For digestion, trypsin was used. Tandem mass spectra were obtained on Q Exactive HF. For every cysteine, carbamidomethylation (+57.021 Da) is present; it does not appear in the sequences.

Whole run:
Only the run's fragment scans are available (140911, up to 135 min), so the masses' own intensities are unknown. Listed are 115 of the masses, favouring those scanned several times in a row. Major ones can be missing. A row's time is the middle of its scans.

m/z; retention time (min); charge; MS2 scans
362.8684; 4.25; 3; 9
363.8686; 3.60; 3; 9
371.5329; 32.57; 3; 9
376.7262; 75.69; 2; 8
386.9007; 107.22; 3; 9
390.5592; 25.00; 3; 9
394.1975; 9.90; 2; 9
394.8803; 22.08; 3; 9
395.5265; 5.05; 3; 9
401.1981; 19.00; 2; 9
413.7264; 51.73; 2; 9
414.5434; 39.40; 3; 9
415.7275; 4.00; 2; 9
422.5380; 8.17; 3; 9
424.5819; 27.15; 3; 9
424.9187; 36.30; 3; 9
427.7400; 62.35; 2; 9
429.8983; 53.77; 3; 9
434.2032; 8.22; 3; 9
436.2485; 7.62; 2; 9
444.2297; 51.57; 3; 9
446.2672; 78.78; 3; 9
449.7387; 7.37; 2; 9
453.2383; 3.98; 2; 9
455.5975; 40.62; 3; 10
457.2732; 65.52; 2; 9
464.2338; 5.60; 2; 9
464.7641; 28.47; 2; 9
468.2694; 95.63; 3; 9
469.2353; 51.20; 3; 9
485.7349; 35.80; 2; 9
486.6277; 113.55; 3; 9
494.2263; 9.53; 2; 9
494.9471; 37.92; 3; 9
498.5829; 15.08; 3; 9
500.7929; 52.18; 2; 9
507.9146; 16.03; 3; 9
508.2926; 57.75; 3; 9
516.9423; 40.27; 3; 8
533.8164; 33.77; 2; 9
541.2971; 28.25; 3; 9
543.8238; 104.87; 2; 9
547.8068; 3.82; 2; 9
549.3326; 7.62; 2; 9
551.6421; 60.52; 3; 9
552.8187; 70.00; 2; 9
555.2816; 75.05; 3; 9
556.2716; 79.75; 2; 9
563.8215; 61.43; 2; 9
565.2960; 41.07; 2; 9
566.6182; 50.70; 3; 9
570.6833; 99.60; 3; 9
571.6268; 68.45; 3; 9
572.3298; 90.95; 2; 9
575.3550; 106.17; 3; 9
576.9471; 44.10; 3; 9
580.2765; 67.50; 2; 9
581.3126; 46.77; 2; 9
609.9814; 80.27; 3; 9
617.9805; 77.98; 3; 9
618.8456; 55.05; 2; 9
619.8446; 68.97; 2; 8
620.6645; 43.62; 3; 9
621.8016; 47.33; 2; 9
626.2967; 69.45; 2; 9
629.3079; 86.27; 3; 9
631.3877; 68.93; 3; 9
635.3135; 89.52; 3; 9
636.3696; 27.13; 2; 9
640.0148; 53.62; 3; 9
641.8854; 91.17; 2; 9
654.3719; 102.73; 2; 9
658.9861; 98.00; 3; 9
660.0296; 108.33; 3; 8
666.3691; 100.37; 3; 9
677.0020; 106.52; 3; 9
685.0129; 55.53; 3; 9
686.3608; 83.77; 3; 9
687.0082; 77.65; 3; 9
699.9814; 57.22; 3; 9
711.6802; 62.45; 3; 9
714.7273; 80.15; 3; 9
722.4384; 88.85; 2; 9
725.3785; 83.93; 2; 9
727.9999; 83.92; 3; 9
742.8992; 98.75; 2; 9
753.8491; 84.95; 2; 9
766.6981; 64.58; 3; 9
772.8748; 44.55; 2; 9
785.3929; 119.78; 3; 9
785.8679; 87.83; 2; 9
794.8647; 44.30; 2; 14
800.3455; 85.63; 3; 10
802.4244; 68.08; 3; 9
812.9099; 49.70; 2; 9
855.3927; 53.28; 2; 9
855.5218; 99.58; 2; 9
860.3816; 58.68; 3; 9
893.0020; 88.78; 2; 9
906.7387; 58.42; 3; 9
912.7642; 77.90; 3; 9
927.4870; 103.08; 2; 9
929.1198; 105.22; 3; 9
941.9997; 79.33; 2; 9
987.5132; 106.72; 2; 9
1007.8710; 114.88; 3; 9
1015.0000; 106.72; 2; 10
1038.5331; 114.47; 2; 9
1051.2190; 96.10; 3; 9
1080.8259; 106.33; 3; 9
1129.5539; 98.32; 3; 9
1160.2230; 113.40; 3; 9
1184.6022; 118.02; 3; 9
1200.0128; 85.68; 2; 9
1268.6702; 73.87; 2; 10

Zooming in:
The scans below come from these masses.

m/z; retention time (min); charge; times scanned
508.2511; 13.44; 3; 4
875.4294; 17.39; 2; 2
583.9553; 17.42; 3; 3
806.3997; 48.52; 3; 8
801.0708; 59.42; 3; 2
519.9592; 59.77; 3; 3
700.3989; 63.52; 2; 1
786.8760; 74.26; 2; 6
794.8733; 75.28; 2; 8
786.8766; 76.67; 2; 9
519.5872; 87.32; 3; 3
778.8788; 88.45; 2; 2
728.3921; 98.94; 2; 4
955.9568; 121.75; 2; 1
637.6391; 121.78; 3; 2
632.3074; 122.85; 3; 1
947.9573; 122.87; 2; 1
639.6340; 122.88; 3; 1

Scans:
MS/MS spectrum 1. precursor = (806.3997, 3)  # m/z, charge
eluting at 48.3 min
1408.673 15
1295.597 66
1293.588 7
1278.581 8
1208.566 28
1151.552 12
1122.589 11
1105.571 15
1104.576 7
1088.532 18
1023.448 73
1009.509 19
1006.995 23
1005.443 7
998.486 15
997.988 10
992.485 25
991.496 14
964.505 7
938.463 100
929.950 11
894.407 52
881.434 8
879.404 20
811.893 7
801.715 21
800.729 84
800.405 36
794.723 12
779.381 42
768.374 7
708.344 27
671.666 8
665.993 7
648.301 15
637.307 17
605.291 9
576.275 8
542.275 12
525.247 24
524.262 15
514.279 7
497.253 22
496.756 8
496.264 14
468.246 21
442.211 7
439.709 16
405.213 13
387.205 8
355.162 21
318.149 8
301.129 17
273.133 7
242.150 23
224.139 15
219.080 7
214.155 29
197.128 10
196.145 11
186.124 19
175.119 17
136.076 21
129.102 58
Candidate sequences: no reliable match

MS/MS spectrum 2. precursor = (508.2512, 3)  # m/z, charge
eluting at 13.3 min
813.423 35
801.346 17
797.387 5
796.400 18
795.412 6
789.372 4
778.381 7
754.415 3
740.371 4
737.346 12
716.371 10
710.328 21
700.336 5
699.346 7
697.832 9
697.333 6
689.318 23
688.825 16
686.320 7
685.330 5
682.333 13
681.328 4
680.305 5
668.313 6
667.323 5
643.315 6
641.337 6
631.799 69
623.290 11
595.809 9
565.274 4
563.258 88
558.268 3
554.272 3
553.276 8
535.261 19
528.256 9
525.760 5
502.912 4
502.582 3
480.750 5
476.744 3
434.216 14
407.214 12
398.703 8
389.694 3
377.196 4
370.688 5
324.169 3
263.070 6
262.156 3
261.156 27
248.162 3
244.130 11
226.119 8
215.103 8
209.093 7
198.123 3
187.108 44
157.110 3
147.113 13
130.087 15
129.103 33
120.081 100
Candidate sequences:
1) RYGGEFPSRPDNK (secure, 99%)
Explained peaks:
120.08  immonium F
129.10  y1-18
130.09  y1-17
147.11  y1
244.13  y2-17
261.16  y2
377.20  b3
398.70  y7-17^2
407.21  y7^2
434.22  b4
480.75  y8^2
502.58  precursor-17^3
525.76  b9^2
535.26  a5
553.28  internal PSRPD
563.26  b5
623.29  b11-17^2
631.80  b11^2
680.31  b12-17^2
682.33  a6
688.83  b12^2
699.35  y6-17
710.33  b6
716.37  y6
789.37  b7-18
795.41  y7-18
796.40  y7-17
813.42  y7

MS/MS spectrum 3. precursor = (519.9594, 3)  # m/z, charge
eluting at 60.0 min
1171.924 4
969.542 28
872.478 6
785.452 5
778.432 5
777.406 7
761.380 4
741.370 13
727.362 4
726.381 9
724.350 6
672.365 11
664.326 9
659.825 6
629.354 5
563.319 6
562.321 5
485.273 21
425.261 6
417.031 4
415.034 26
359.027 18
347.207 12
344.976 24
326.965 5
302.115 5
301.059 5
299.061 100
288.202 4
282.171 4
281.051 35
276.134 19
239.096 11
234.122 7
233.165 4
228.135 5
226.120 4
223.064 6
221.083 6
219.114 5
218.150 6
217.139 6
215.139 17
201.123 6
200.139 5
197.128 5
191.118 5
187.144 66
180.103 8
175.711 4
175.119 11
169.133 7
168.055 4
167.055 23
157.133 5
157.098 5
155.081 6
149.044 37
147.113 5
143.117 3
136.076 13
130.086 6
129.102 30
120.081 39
Candidate sequences:
1) TLFAGVPSLGENKPK (secure, 99%)
Explained peaks:
120.08  immonium F
129.10  y1-18
130.09  y1-17
147.11  y1
187.14  a2
197.13  b2-18
215.14  b2
228.14  internal AGV
276.13  internal FAG
485.27  y9^2
563.32  y11^2
672.37  y6
785.45  y7
872.48  y8
969.54  y9

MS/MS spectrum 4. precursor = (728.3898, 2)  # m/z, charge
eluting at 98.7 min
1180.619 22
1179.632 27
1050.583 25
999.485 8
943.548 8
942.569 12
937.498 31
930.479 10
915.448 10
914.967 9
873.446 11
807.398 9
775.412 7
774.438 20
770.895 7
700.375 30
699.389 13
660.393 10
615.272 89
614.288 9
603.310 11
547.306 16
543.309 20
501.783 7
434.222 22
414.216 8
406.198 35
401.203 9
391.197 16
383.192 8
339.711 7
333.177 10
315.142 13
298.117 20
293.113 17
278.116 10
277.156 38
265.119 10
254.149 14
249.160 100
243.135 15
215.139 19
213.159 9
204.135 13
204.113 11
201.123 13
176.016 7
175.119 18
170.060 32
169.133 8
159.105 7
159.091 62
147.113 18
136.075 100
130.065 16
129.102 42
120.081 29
Candidate sequences:
1) LYELYNIITDAK (secure, 99%)
Explained peaks:
129.10  y1-18
136.08  immonium Y
147.11  y1
201.12  y2-17
249.16  a2
277.16  b2
333.18  y3
391.20  internal LYN
401.20  internal ITDA
406.20  b3
434.22  y4
547.31  y5
660.39  y6
774.44  y7
937.50  y8
1050.58  y9
1179.63  y10

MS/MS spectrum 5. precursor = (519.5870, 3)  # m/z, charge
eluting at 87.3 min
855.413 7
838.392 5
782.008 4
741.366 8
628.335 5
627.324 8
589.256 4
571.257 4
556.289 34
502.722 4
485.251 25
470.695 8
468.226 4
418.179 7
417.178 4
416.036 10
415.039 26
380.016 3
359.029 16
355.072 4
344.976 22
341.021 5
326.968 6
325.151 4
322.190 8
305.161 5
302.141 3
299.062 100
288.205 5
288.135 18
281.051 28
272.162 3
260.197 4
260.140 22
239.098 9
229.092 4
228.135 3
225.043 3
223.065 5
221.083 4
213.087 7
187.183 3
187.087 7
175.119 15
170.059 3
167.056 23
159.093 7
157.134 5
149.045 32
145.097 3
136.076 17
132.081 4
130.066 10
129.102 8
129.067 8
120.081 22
Candidate sequences:
1) TWETAINNAAYFR (secure, 99%)
Explained peaks:
120.08  immonium F
136.08  immonium Y
159.09  immonium W
175.12  y1
260.14  a2
288.14  b2
305.16  y2-17
322.19  y2
417.18  b3
468.23  y3-17
485.25  y3
556.29  y4
571.26  b5-18
627.32  y5
741.37  y6
838.39  y7-17
855.41  y7

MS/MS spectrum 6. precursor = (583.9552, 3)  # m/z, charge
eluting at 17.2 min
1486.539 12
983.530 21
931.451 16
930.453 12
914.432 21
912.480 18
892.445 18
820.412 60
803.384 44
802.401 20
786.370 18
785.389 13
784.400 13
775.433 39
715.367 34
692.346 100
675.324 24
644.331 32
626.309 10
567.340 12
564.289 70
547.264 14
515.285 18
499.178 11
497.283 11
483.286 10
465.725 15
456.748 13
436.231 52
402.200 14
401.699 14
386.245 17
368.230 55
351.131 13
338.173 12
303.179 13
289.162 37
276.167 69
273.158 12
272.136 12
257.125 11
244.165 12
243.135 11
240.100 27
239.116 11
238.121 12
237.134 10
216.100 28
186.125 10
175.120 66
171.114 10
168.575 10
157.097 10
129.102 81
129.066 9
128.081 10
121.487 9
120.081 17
Candidate sequences:
1) GSKLEEASQQQQFNR (secure, 99%)
Explained peaks:
120.08  immonium F
175.12  y1
216.10  internal SQ
243.14  internal LE
257.13  internal QQ
272.14  y2-17
273.16  b3
289.16  y2
368.23  b4-18
386.25  b4
401.70  b8^2
402.20  y6-17^2
436.23  y3
465.73  b9^2
515.29  b5
547.26  y4-17
564.29  y4
626.31  b6-18
644.33  b6
675.32  y5-17
692.35  y5
715.37  b7
802.40  b8
803.38  y6-17
820.41  y6
930.45  b9
931.45  y7-17

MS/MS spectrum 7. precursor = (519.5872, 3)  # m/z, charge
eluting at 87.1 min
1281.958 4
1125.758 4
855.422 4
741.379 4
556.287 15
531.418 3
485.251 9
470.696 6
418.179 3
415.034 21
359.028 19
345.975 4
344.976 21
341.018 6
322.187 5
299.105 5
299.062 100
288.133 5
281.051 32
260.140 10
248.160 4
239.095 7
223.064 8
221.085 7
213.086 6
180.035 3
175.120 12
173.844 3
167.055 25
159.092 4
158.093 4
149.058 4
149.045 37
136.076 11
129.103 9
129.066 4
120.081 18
Same precursor as scan 5 and at about the same time. The peaks in common include that scan's b2, y1, y2, y3, y4, y6 and y7.
Candidate sequences:
1) TWETAINNAAYFR (secure, 99%)
Explained peaks:
120.08  immonium F
136.08  immonium Y
158.09  y1-17
159.09  immonium W
175.12  y1
260.14  a2
288.13  b2
322.19  y2
485.25  y3
556.29  y4
741.38  y6
855.42  y7

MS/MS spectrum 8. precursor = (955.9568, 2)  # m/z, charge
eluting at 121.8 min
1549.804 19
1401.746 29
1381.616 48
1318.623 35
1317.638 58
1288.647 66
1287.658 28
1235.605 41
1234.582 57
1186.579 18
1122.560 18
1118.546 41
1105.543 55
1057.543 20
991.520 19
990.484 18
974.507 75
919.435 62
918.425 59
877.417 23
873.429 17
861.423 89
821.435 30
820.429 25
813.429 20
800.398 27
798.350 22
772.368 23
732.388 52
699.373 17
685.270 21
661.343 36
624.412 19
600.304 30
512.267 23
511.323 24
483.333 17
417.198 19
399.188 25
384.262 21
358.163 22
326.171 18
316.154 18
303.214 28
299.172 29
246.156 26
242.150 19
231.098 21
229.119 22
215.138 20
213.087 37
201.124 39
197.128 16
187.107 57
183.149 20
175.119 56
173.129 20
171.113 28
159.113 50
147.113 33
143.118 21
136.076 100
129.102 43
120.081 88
Candidate sequences:
1) SVETLM[Oxidation]EMIEAGMNIAR (secure, 99%)
Explained peaks:
159.11  a2
175.12  y1
187.11  b2
246.16  y2
299.17  internal NIA
316.15  b3
399.19  b4-18
417.20  b4
512.27  b5-18
661.34  y6
732.39  y7
861.42  y8
974.51  y9
1105.54  y10
1234.58  y11
1381.62  y12

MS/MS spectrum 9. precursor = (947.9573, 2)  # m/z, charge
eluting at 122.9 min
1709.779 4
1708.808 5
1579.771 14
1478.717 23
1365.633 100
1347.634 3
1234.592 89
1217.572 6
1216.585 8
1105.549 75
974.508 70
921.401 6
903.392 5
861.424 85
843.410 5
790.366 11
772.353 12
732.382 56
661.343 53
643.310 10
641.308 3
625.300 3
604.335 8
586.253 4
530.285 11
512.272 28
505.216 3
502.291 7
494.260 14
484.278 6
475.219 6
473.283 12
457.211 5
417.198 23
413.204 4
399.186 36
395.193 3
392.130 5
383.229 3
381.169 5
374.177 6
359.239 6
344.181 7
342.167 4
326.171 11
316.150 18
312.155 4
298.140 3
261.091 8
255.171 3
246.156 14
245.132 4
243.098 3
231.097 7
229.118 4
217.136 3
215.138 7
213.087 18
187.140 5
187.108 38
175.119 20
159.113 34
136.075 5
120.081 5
Compared with scan 8, this peptide measures about 16.00 Da lighter. Recurring here: that scan's b4, y1, y2, y6, y7, y8, y9 and y10. Moved by the same mass: that scan's y12 to 1365.63.
Candidate sequences:
1) SVETLMEMIEAGMNIAR (secure, 99%)
Explained peaks:
159.11  a2
175.12  y1
187.11  b2
213.09  internal ET-18
215.14  internal TL
217.14  internal LM-28
229.12  internal VE
231.10  internal ET
245.13  internal LM
246.16  y2
261.09  internal ME
298.14  b3-18
316.15  b3
326.17  internal ETL-18
344.18  internal ETL
359.24  y3
374.18  internal LME
392.13  internal MEM
399.19  b4-18
417.20  b4
473.28  y4
475.22  internal ETLM
505.22  internal LMEM
512.27  b5-18
530.29  b5
643.31  b6-18
661.34  y6
732.38  y7
772.35  b7-18
790.37  b7
843.41  y8-18
861.42  y8
903.39  b8-18
921.40  b8
974.51  y9
1105.55  y10
1216.59  y11-18
1217.57  y11-17
1365.63  y12
1478.72  y13
1579.77  y14
1708.81  y15

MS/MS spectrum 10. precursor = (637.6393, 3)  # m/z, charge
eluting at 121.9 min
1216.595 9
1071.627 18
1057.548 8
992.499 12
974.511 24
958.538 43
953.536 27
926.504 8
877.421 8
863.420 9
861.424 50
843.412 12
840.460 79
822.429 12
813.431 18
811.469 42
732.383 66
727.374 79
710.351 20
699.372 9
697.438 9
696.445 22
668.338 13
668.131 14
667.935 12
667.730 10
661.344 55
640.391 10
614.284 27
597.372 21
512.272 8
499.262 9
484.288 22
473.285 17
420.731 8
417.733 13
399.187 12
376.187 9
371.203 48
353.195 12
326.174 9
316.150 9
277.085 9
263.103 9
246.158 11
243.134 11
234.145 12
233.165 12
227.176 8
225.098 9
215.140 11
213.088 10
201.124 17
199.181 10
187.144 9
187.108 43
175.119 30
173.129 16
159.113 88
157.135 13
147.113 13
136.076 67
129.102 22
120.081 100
Same neutral mass as scan 8, in a different charge state and at about the same time. Shared peaks include scan 8's b2, b3, y1, y2, y6, y7, y8 and y9.
Candidate sequences:
1) SVETLM[Oxidation]EMIEAGMNIAR (uncertain, 55%)
2) SVETLMEM[Oxidation]IEAGMNIAR (uncertain, 45%)
Explained peaks, assuming the first:
159.11  a2
175.12  y1
187.11  b2
246.16  y2
316.15  b3
399.19  b4-18
473.29  y4
512.27  b5-18
661.34  y6
732.38  y7
843.41  y8-18
861.42  y8
974.51  y9

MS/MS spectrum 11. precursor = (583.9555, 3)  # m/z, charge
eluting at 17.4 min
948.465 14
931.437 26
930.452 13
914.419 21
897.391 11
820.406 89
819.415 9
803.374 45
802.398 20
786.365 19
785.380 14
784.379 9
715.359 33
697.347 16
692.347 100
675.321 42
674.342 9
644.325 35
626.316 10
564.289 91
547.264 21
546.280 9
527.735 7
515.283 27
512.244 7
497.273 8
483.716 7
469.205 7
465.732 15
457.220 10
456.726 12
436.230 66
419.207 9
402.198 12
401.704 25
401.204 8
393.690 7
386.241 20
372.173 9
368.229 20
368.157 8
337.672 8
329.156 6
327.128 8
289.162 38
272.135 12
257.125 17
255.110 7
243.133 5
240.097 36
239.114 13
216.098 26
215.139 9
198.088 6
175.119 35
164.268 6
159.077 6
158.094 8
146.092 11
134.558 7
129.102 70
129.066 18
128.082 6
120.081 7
Same precursor as scan 6 and at about the same time. The peaks in common include scan 6's b9, b9^2, y1, y2, y3, y4, y5 and y6.
Candidate sequences:
1) GSKLEEASQQQQFNR (secure, 99%)
Explained peaks:
120.08  immonium F
158.09  y1-17
159.08  internal AS
175.12  y1
198.09  internal SQ-18
215.14  internal LE-28
216.10  internal SQ
243.13  internal LE
257.13  internal QQ
272.14  y2-17
289.16  y2
368.23  b4-18
386.24  b4
401.70  b8^2
402.20  y6-17^2
419.21  y3-17
436.23  y3
456.73  b9-18^2
457.22  b9-17^2
465.73  b9^2
497.27  b5-18
515.28  b5
546.28  y4-18
547.26  y4-17
564.29  y4
626.32  b6-18
644.33  b6
675.32  y5-17
692.35  y5
697.35  b7-18
715.36  b7
784.38  b8-18
802.40  b8
803.37  y6-17
820.41  y6
930.45  b9
931.44  y7-17
948.47  y7

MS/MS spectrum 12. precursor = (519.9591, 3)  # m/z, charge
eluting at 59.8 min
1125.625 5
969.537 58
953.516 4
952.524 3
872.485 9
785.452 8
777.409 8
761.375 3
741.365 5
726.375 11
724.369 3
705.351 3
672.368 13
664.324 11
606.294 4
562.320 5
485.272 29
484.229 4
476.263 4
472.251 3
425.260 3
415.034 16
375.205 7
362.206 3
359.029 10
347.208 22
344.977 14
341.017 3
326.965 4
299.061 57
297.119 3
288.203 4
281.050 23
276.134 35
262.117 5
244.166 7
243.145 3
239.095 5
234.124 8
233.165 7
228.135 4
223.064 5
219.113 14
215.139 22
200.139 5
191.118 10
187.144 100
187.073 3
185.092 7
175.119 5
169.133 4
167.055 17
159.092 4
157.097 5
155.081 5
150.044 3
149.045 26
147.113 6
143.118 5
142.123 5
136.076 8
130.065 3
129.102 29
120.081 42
The same precursor as scan 3 and at about the same time. The peaks in common include scan 3's b2, y1, y6, y7, y8, y9 and y9^2.
Candidate sequences:
1) TLFAGVPSLGENKPK (secure, 99%)
Explained peaks:
120.08  immonium F
129.10  y1-18
147.11  y1
157.10  internal GV
185.09  internal PS
187.07  internal GE
187.14  a2
191.12  internal FA-28
215.14  b2
219.11  internal FA
228.14  internal AGV
243.15  internal NK
244.17  y2
276.13  internal FAG
362.21  b3
375.21  internal FAGV
472.25  b5-18
476.26  y9-18^2
485.27  y9^2
672.37  y6
785.45  y7
872.49  y8
969.54  y9
1125.63  y11

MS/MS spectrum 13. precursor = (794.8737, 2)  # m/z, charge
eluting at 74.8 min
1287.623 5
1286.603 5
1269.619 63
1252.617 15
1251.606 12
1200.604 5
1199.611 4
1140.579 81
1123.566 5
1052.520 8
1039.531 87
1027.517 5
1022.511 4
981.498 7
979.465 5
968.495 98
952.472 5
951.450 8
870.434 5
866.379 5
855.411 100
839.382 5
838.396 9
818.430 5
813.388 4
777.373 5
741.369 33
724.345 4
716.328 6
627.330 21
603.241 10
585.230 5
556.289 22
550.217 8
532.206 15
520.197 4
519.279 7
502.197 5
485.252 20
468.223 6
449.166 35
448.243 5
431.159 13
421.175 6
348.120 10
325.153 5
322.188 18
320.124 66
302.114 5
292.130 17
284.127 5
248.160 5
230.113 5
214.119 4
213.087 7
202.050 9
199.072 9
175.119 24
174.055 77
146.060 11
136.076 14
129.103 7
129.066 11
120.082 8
Against scan 7, the neutral mass is about 31.99 Da heavier. Recurring here: scan 7's y1, y2, y3, y4, y6 and y7. Shifted by that mass: scan 7's b2 to 320.12.
Candidate sequences:
1) TW[Dioxidation]ETAINNAAYFR (probable, 90%)
Explained peaks:
120.08  immonium F
136.08  immonium Y
175.12  y1
292.13  a2
302.11  b2-18
320.12  b2
322.19  y2
348.12  internal W[Dioxidation]E
421.18  a3
431.16  b3-18
449.17  b3
468.22  y3-17
485.25  y3
532.21  b4-18
550.22  b4
556.29  y4
603.24  b5-18
627.33  y5
716.33  b6-18
724.35  y6-17
741.37  y6
855.41  y7
968.50  y8
1022.51  y9-17
1039.53  y9
1140.58  y10
1251.61  y11-18
1252.62  y11-18 iso1
1269.62  y11

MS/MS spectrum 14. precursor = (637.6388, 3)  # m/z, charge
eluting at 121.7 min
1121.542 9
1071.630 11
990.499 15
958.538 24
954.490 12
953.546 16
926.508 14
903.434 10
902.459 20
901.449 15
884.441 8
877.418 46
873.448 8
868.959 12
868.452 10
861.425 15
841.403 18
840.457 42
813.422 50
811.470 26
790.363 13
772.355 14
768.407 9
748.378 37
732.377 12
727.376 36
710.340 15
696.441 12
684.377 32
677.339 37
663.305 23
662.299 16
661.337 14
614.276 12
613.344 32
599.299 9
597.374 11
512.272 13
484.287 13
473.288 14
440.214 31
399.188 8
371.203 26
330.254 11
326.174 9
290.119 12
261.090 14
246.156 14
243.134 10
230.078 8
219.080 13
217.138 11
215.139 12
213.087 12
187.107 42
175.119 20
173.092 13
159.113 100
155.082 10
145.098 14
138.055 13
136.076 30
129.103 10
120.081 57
The same neutral mass as scan 8, in a different charge state and at about the same time. A modification may sit on another residue here, which would move the fragments between the two sites. The peaks in common include scan 8's b2, y1 and y2.
Candidate sequences:
1) SVETLMEMIEAGM[Oxidation]NIAR (secure, 99%)
Explained peaks:
159.11  a2
175.12  y1
187.11  b2
246.16  y2
399.19  b4-18
473.29  y4
512.27  b5-18
613.34  y6-64
677.34  y6
684.38  y7-64
748.38  y7
772.36  b7-18
790.36  b7
813.42  y8-64
877.42  y8
903.43  y16-18^2
926.51  y9-64
990.50  y9
1121.54  y10

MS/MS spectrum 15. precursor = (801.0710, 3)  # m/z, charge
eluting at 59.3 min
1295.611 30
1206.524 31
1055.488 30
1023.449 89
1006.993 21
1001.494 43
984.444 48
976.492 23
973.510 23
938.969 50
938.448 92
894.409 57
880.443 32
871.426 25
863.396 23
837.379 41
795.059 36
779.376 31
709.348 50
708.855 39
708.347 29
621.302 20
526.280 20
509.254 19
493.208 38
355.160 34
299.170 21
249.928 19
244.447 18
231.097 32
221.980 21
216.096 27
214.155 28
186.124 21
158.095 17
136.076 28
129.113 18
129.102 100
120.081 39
Candidate sequences:
1) QLFHPEQLISGKEDAANNYAR (probable, 90%)
Explained peaks:
120.08  immonium F
129.11  immonium R
136.08  immonium Y
158.10  y1-17
186.12  internal GK
214.16  a2
355.16  internal PEQ
509.25  b4-17
526.28  b4
708.35  y6
779.38  y7
795.06  precursor-18^3
863.40  b7-17
880.44  b7
894.41  y8
976.49  b8-17
1006.99  y18^2
1023.45  y9
1295.61  y12

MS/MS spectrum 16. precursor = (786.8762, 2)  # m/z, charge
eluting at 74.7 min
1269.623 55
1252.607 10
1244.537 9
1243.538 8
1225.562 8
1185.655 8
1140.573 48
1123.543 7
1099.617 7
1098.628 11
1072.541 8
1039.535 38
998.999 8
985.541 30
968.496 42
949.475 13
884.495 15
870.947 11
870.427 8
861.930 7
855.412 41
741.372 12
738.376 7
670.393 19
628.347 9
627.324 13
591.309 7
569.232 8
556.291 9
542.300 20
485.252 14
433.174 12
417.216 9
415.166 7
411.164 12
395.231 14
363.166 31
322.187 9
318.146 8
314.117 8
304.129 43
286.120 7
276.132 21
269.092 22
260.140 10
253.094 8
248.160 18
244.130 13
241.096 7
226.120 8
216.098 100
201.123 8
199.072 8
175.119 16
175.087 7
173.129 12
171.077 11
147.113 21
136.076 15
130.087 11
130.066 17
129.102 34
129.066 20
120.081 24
Against scan 7, this peptide measures about 16.00 Da heavier. The peaks in common include scan 7's y1, y2, y3, y4, y6 and y7. Moved by the same mass: scan 7's b2 to 304.13.
Candidate sequences:
1) TW[Oxidation]ETAINNAAYFR (favoured, 75%)
2) none of these (outside chance, 25%)
Explained peaks:
120.08  immonium F
136.08  immonium Y
175.12  y1
276.13  a2
286.12  b2-18
304.13  b2
322.19  y2
415.17  b3-18
433.17  b3
485.25  y3
556.29  y4
627.32  y5
741.37  y6
855.41  y7
968.50  y8
1039.54  y9
1123.54  y10-17
1140.57  y10
1252.61  y11-17
1269.62  y11

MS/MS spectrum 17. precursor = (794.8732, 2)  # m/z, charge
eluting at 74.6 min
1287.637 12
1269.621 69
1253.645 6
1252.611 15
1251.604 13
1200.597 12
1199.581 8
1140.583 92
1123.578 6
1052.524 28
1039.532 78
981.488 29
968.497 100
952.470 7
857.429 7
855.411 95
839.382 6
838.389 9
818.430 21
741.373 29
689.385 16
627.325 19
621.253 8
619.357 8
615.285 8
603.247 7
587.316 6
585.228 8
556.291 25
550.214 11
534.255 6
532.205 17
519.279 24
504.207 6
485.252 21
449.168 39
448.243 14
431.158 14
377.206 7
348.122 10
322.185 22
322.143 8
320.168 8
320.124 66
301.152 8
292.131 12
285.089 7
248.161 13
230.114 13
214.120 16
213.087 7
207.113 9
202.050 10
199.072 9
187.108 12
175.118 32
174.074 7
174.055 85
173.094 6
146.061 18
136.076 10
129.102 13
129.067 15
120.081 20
Same precursor as scan 13 and at about the same time. Shared peaks include scan 13's y4, y5, y6, y7, y8, y9, y10 and y11.
Candidate sequences:
1) TW[Dioxidation]ETAINNAAYFR (probable, 90%)
Explained peaks:
120.08  immonium F
136.08  immonium Y
173.09  internal TA
175.12  y1
292.13  a2
320.12  b2
322.19  y2
348.12  internal W[Dioxidation]E
431.16  b3-18
449.17  b3
485.25  y3
532.21  b4-18
550.21  b4
556.29  y4
603.25  b5-18
621.25  b5
627.33  y5
741.37  y6
838.39  y7-17
855.41  y7
968.50  y8
1039.53  y9
1140.58  y10
1251.60  y11-18
1252.61  y11-17
1269.62  y11

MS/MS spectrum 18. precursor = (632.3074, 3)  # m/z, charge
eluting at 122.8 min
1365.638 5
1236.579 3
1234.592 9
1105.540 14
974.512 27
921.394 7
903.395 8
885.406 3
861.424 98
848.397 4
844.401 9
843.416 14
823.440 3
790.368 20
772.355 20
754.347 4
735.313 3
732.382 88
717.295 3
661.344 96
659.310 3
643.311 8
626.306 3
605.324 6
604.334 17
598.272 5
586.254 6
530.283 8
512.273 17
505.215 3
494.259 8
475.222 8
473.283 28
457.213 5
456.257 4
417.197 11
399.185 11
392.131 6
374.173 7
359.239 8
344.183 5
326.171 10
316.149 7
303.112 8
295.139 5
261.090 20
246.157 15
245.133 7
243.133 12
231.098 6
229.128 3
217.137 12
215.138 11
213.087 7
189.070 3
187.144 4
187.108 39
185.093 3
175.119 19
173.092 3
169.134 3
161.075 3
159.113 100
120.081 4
Same neutral mass as scan 9, at another charge and at about the same time. Recurring here: scan 9's y3, y4, y6, y7, y8, y9, y10 and y12.
Candidate sequences:
1) SVETLMEMIEAGMNIAR (secure, 99%)
Explained peaks:
159.11  a2
161.08  internal GM-28
175.12  y1
187.11  b2
187.14  internal TL-28
189.07  internal GM
213.09  internal ET-18
215.14  internal TL
217.14  internal LM-28
229.13  y2-17
231.10  internal ET
243.13  internal IE
245.13  internal LM
246.16  y2
261.09  internal ME
303.11  internal GMN
316.15  b3
326.17  internal ETL-18
344.18  internal ETL
359.24  y3
374.17  internal LME
392.13  internal MEM
399.19  b4-18
417.20  b4
456.26  y4-17
473.28  y4
475.22  internal ETLM
505.22  internal LMEM
512.27  b5-18
530.28  b5
626.31  precursor-18^3
643.31  b6-18
661.34  y6
732.38  y7
772.36  b7-18
790.37  b7
843.42  y8-18
844.40  y8-17
861.42  y8
903.40  b8-18
921.39  b8
974.51  y9
1105.54  y10
1365.64  y12

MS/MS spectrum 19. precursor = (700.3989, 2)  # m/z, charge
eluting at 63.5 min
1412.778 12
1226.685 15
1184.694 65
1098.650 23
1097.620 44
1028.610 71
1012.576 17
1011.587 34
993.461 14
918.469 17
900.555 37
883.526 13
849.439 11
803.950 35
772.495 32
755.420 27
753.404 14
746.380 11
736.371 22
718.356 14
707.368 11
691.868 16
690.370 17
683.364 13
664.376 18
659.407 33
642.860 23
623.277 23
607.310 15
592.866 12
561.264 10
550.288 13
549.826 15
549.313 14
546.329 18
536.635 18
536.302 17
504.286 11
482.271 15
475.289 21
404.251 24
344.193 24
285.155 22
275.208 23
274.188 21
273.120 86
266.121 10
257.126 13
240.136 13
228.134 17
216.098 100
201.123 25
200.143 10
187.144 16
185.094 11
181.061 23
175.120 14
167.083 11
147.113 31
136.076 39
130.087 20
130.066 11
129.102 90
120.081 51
Candidate sequences:
1) SQGVQQLLAAEKK (secure, 99%)
Explained peaks:
129.10  y1-18
130.09  y1-17
147.11  y1
216.10  b2
273.12  b3
275.21  y2
285.16  internal QGV
404.25  y3
475.29  y4
546.33  y5
659.41  y6
772.50  y7
883.53  y8-17
900.56  y8
1011.59  y9-17
1028.61  y9
1184.69  y11

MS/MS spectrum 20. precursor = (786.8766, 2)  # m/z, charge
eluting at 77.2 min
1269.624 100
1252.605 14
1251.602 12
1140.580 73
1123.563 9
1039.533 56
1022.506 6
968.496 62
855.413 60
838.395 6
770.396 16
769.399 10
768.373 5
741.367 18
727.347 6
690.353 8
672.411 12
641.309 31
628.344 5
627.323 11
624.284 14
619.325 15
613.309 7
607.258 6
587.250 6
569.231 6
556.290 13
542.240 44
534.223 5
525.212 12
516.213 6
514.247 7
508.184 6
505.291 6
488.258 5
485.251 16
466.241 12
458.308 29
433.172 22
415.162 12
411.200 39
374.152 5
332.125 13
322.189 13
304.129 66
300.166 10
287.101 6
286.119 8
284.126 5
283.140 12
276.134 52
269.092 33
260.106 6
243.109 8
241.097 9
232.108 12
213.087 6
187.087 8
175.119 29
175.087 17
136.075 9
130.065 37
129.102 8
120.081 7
Compared with scan 7, the neutral mass is about 16.00 Da heavier. The peaks in common include scan 7's y1, y2, y3, y4, y6 and y7. Shifted by that mass: scan 7's b2 to 304.13.
Candidate sequences:
1) TW[Oxidation]ETAINNAAYFR (favoured, 75%)
2) none of these (outside chance, 25%)
Explained peaks:
120.08  immonium F
136.08  immonium Y
175.12  y1
276.13  a2
286.12  b2-18
304.13  b2
322.19  y2
332.13  internal W[Oxidation]E
415.16  b3-18
433.17  b3
485.25  y3
516.21  b4-18
534.22  b4
556.29  y4
587.25  b5-18
627.32  y5
727.35  y12-18^2
741.37  y6
855.41  y7
968.50  y8
1022.51  y9-17
1039.53  y9
1123.56  y10-17
1140.58  y10
1251.60  y11-18
1252.61  y11-17
1269.62  y11

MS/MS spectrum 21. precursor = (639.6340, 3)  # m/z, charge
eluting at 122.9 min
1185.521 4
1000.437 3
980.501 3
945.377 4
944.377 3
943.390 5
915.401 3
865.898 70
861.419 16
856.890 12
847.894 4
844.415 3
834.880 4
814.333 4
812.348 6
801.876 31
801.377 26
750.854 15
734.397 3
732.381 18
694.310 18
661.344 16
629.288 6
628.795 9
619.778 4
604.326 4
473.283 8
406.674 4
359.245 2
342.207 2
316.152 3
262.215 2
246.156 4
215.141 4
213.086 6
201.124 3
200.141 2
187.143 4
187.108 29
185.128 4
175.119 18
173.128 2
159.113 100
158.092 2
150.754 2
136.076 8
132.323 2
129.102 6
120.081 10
Compared with scan 18, the neutral mass is about 21.98 Da heavier. The peaks in common include scan 18's b3, y1, y2, y3, y4, y6, y7 and y8. Moved by the same mass: that scan's b7 to 812.35, b8 to 943.39.
Candidate sequences:
1) SVETLMEMIEAGMNIAR and a sodium ion in place of a proton (+21.982 Da), position not fixed by the fragments (probable, 90%)
Explained peaks:
158.09  y1-17
159.11  a2
175.12  y1
185.13  internal IA
187.11  b2
187.14  internal TL-28
215.14  internal TL
246.16  y2
316.15  b3
359.25  y3
473.28  y4
604.33  y5
619.78  y11-18^2
628.80  y11^2
661.34  y6
694.31  y12^2
732.38  y7
750.85  y13^2
801.38  y14^2
801.88  y14^2 iso1
812.35  b7
856.89  y15-18^2
861.42  y8
865.90  y15^2
943.39  b8
1185.52  b10

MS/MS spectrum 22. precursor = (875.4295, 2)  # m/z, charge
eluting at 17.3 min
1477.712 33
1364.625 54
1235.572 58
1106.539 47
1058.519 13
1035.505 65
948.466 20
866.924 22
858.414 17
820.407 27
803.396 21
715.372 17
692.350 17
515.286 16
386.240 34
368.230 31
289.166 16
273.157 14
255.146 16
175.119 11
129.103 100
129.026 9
Same neutral mass as scan 11, in a different charge state and at about the same time. Recurring here: that scan's b4, b5, b7, y1, y2, y5, y6 and y7.
Candidate sequences:
1) GSKLEEASQQQQFNR (secure, 99%)
Explained peaks:
175.12  y1
255.15  b3-18
273.16  b3
289.17  y2
368.23  b4-18
386.24  b4
515.29  b5
692.35  y5
715.37  b7
803.40  y13^2
820.41  y6
866.92  precursor-17^2
948.47  y7
1035.51  y8
1058.52  b10
1106.54  y9
1235.57  y10
1364.63  y11
1477.71  y12

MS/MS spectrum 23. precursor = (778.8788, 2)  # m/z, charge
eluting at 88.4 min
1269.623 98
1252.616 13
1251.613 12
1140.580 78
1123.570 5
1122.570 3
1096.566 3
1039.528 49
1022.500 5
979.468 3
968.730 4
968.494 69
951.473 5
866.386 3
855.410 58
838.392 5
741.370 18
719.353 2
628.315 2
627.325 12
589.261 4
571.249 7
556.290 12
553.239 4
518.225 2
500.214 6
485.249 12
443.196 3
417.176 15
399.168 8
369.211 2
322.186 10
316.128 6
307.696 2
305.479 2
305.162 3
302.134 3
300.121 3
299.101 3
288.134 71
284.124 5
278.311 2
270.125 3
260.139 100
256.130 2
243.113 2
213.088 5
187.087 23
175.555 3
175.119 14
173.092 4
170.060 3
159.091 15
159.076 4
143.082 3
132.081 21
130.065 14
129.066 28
The same neutral mass as scan 7, at another charge. Recurring here: scan 7's b2, y1, y2, y3, y4, y6 and y7.
Candidate sequences:
1) TWETAINNAAYFR (secure, 99%)
Explained peaks:
143.08  internal AA
159.09  immonium W
173.09  internal TA
175.12  y1
260.14  a2
270.13  b2-18
284.12  internal ETA-18
288.13  b2
302.13  internal ETA
305.16  y2-17
316.13  internal WE
322.19  y2
399.17  b3-18
417.18  b3
485.25  y3
500.21  b4-18
518.23  b4
556.29  y4
571.25  b5-18
589.26  b5
627.33  y5
719.35  y12-18^2
741.37  y6
838.39  y7-17
855.41  y7
951.47  y8-17
968.49  y8
1022.50  y9-17
1039.53  y9
1122.57  y10-18
1140.58  y10
1251.61  y11-18
1252.62  y11-18 iso1
1269.62  y11

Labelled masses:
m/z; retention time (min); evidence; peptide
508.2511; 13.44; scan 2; RYGGEFPSRPDNK
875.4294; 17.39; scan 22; GSKLEEASQQQQFNR
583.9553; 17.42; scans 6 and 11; GSKLEEASQQQQFNR
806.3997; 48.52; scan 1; unknown
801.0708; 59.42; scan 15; QLFHPEQLISGKEDAANNYAR
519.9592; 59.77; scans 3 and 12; TLFAGVPSLGENKPK
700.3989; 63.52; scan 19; SQGVQQLLAAEKK
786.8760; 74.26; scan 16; TW[Oxidation]ETAINNAAYFR (uncertain)
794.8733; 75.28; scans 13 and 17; TW[Dioxidation]ETAINNAAYFR
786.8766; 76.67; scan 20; TW[Oxidation]ETAINNAAYFR (uncertain)
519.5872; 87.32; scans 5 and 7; TWETAINNAAYFR
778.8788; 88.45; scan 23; TWETAINNAAYFR
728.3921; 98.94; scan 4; LYELYNIITDAK
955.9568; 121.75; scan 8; SVETLM[Oxidation]EMIEAGMNIAR
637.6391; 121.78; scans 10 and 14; SVETLMEMIEAGM[Oxidation]NIAR
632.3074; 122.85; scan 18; SVETLMEMIEAGMNIAR
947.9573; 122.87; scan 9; SVETLMEMIEAGMNIAR
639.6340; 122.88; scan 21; SVETLMEMIEAGMNIAR and a sodium ion in place of a proton (+21.982 Da), position not fixed by the fragments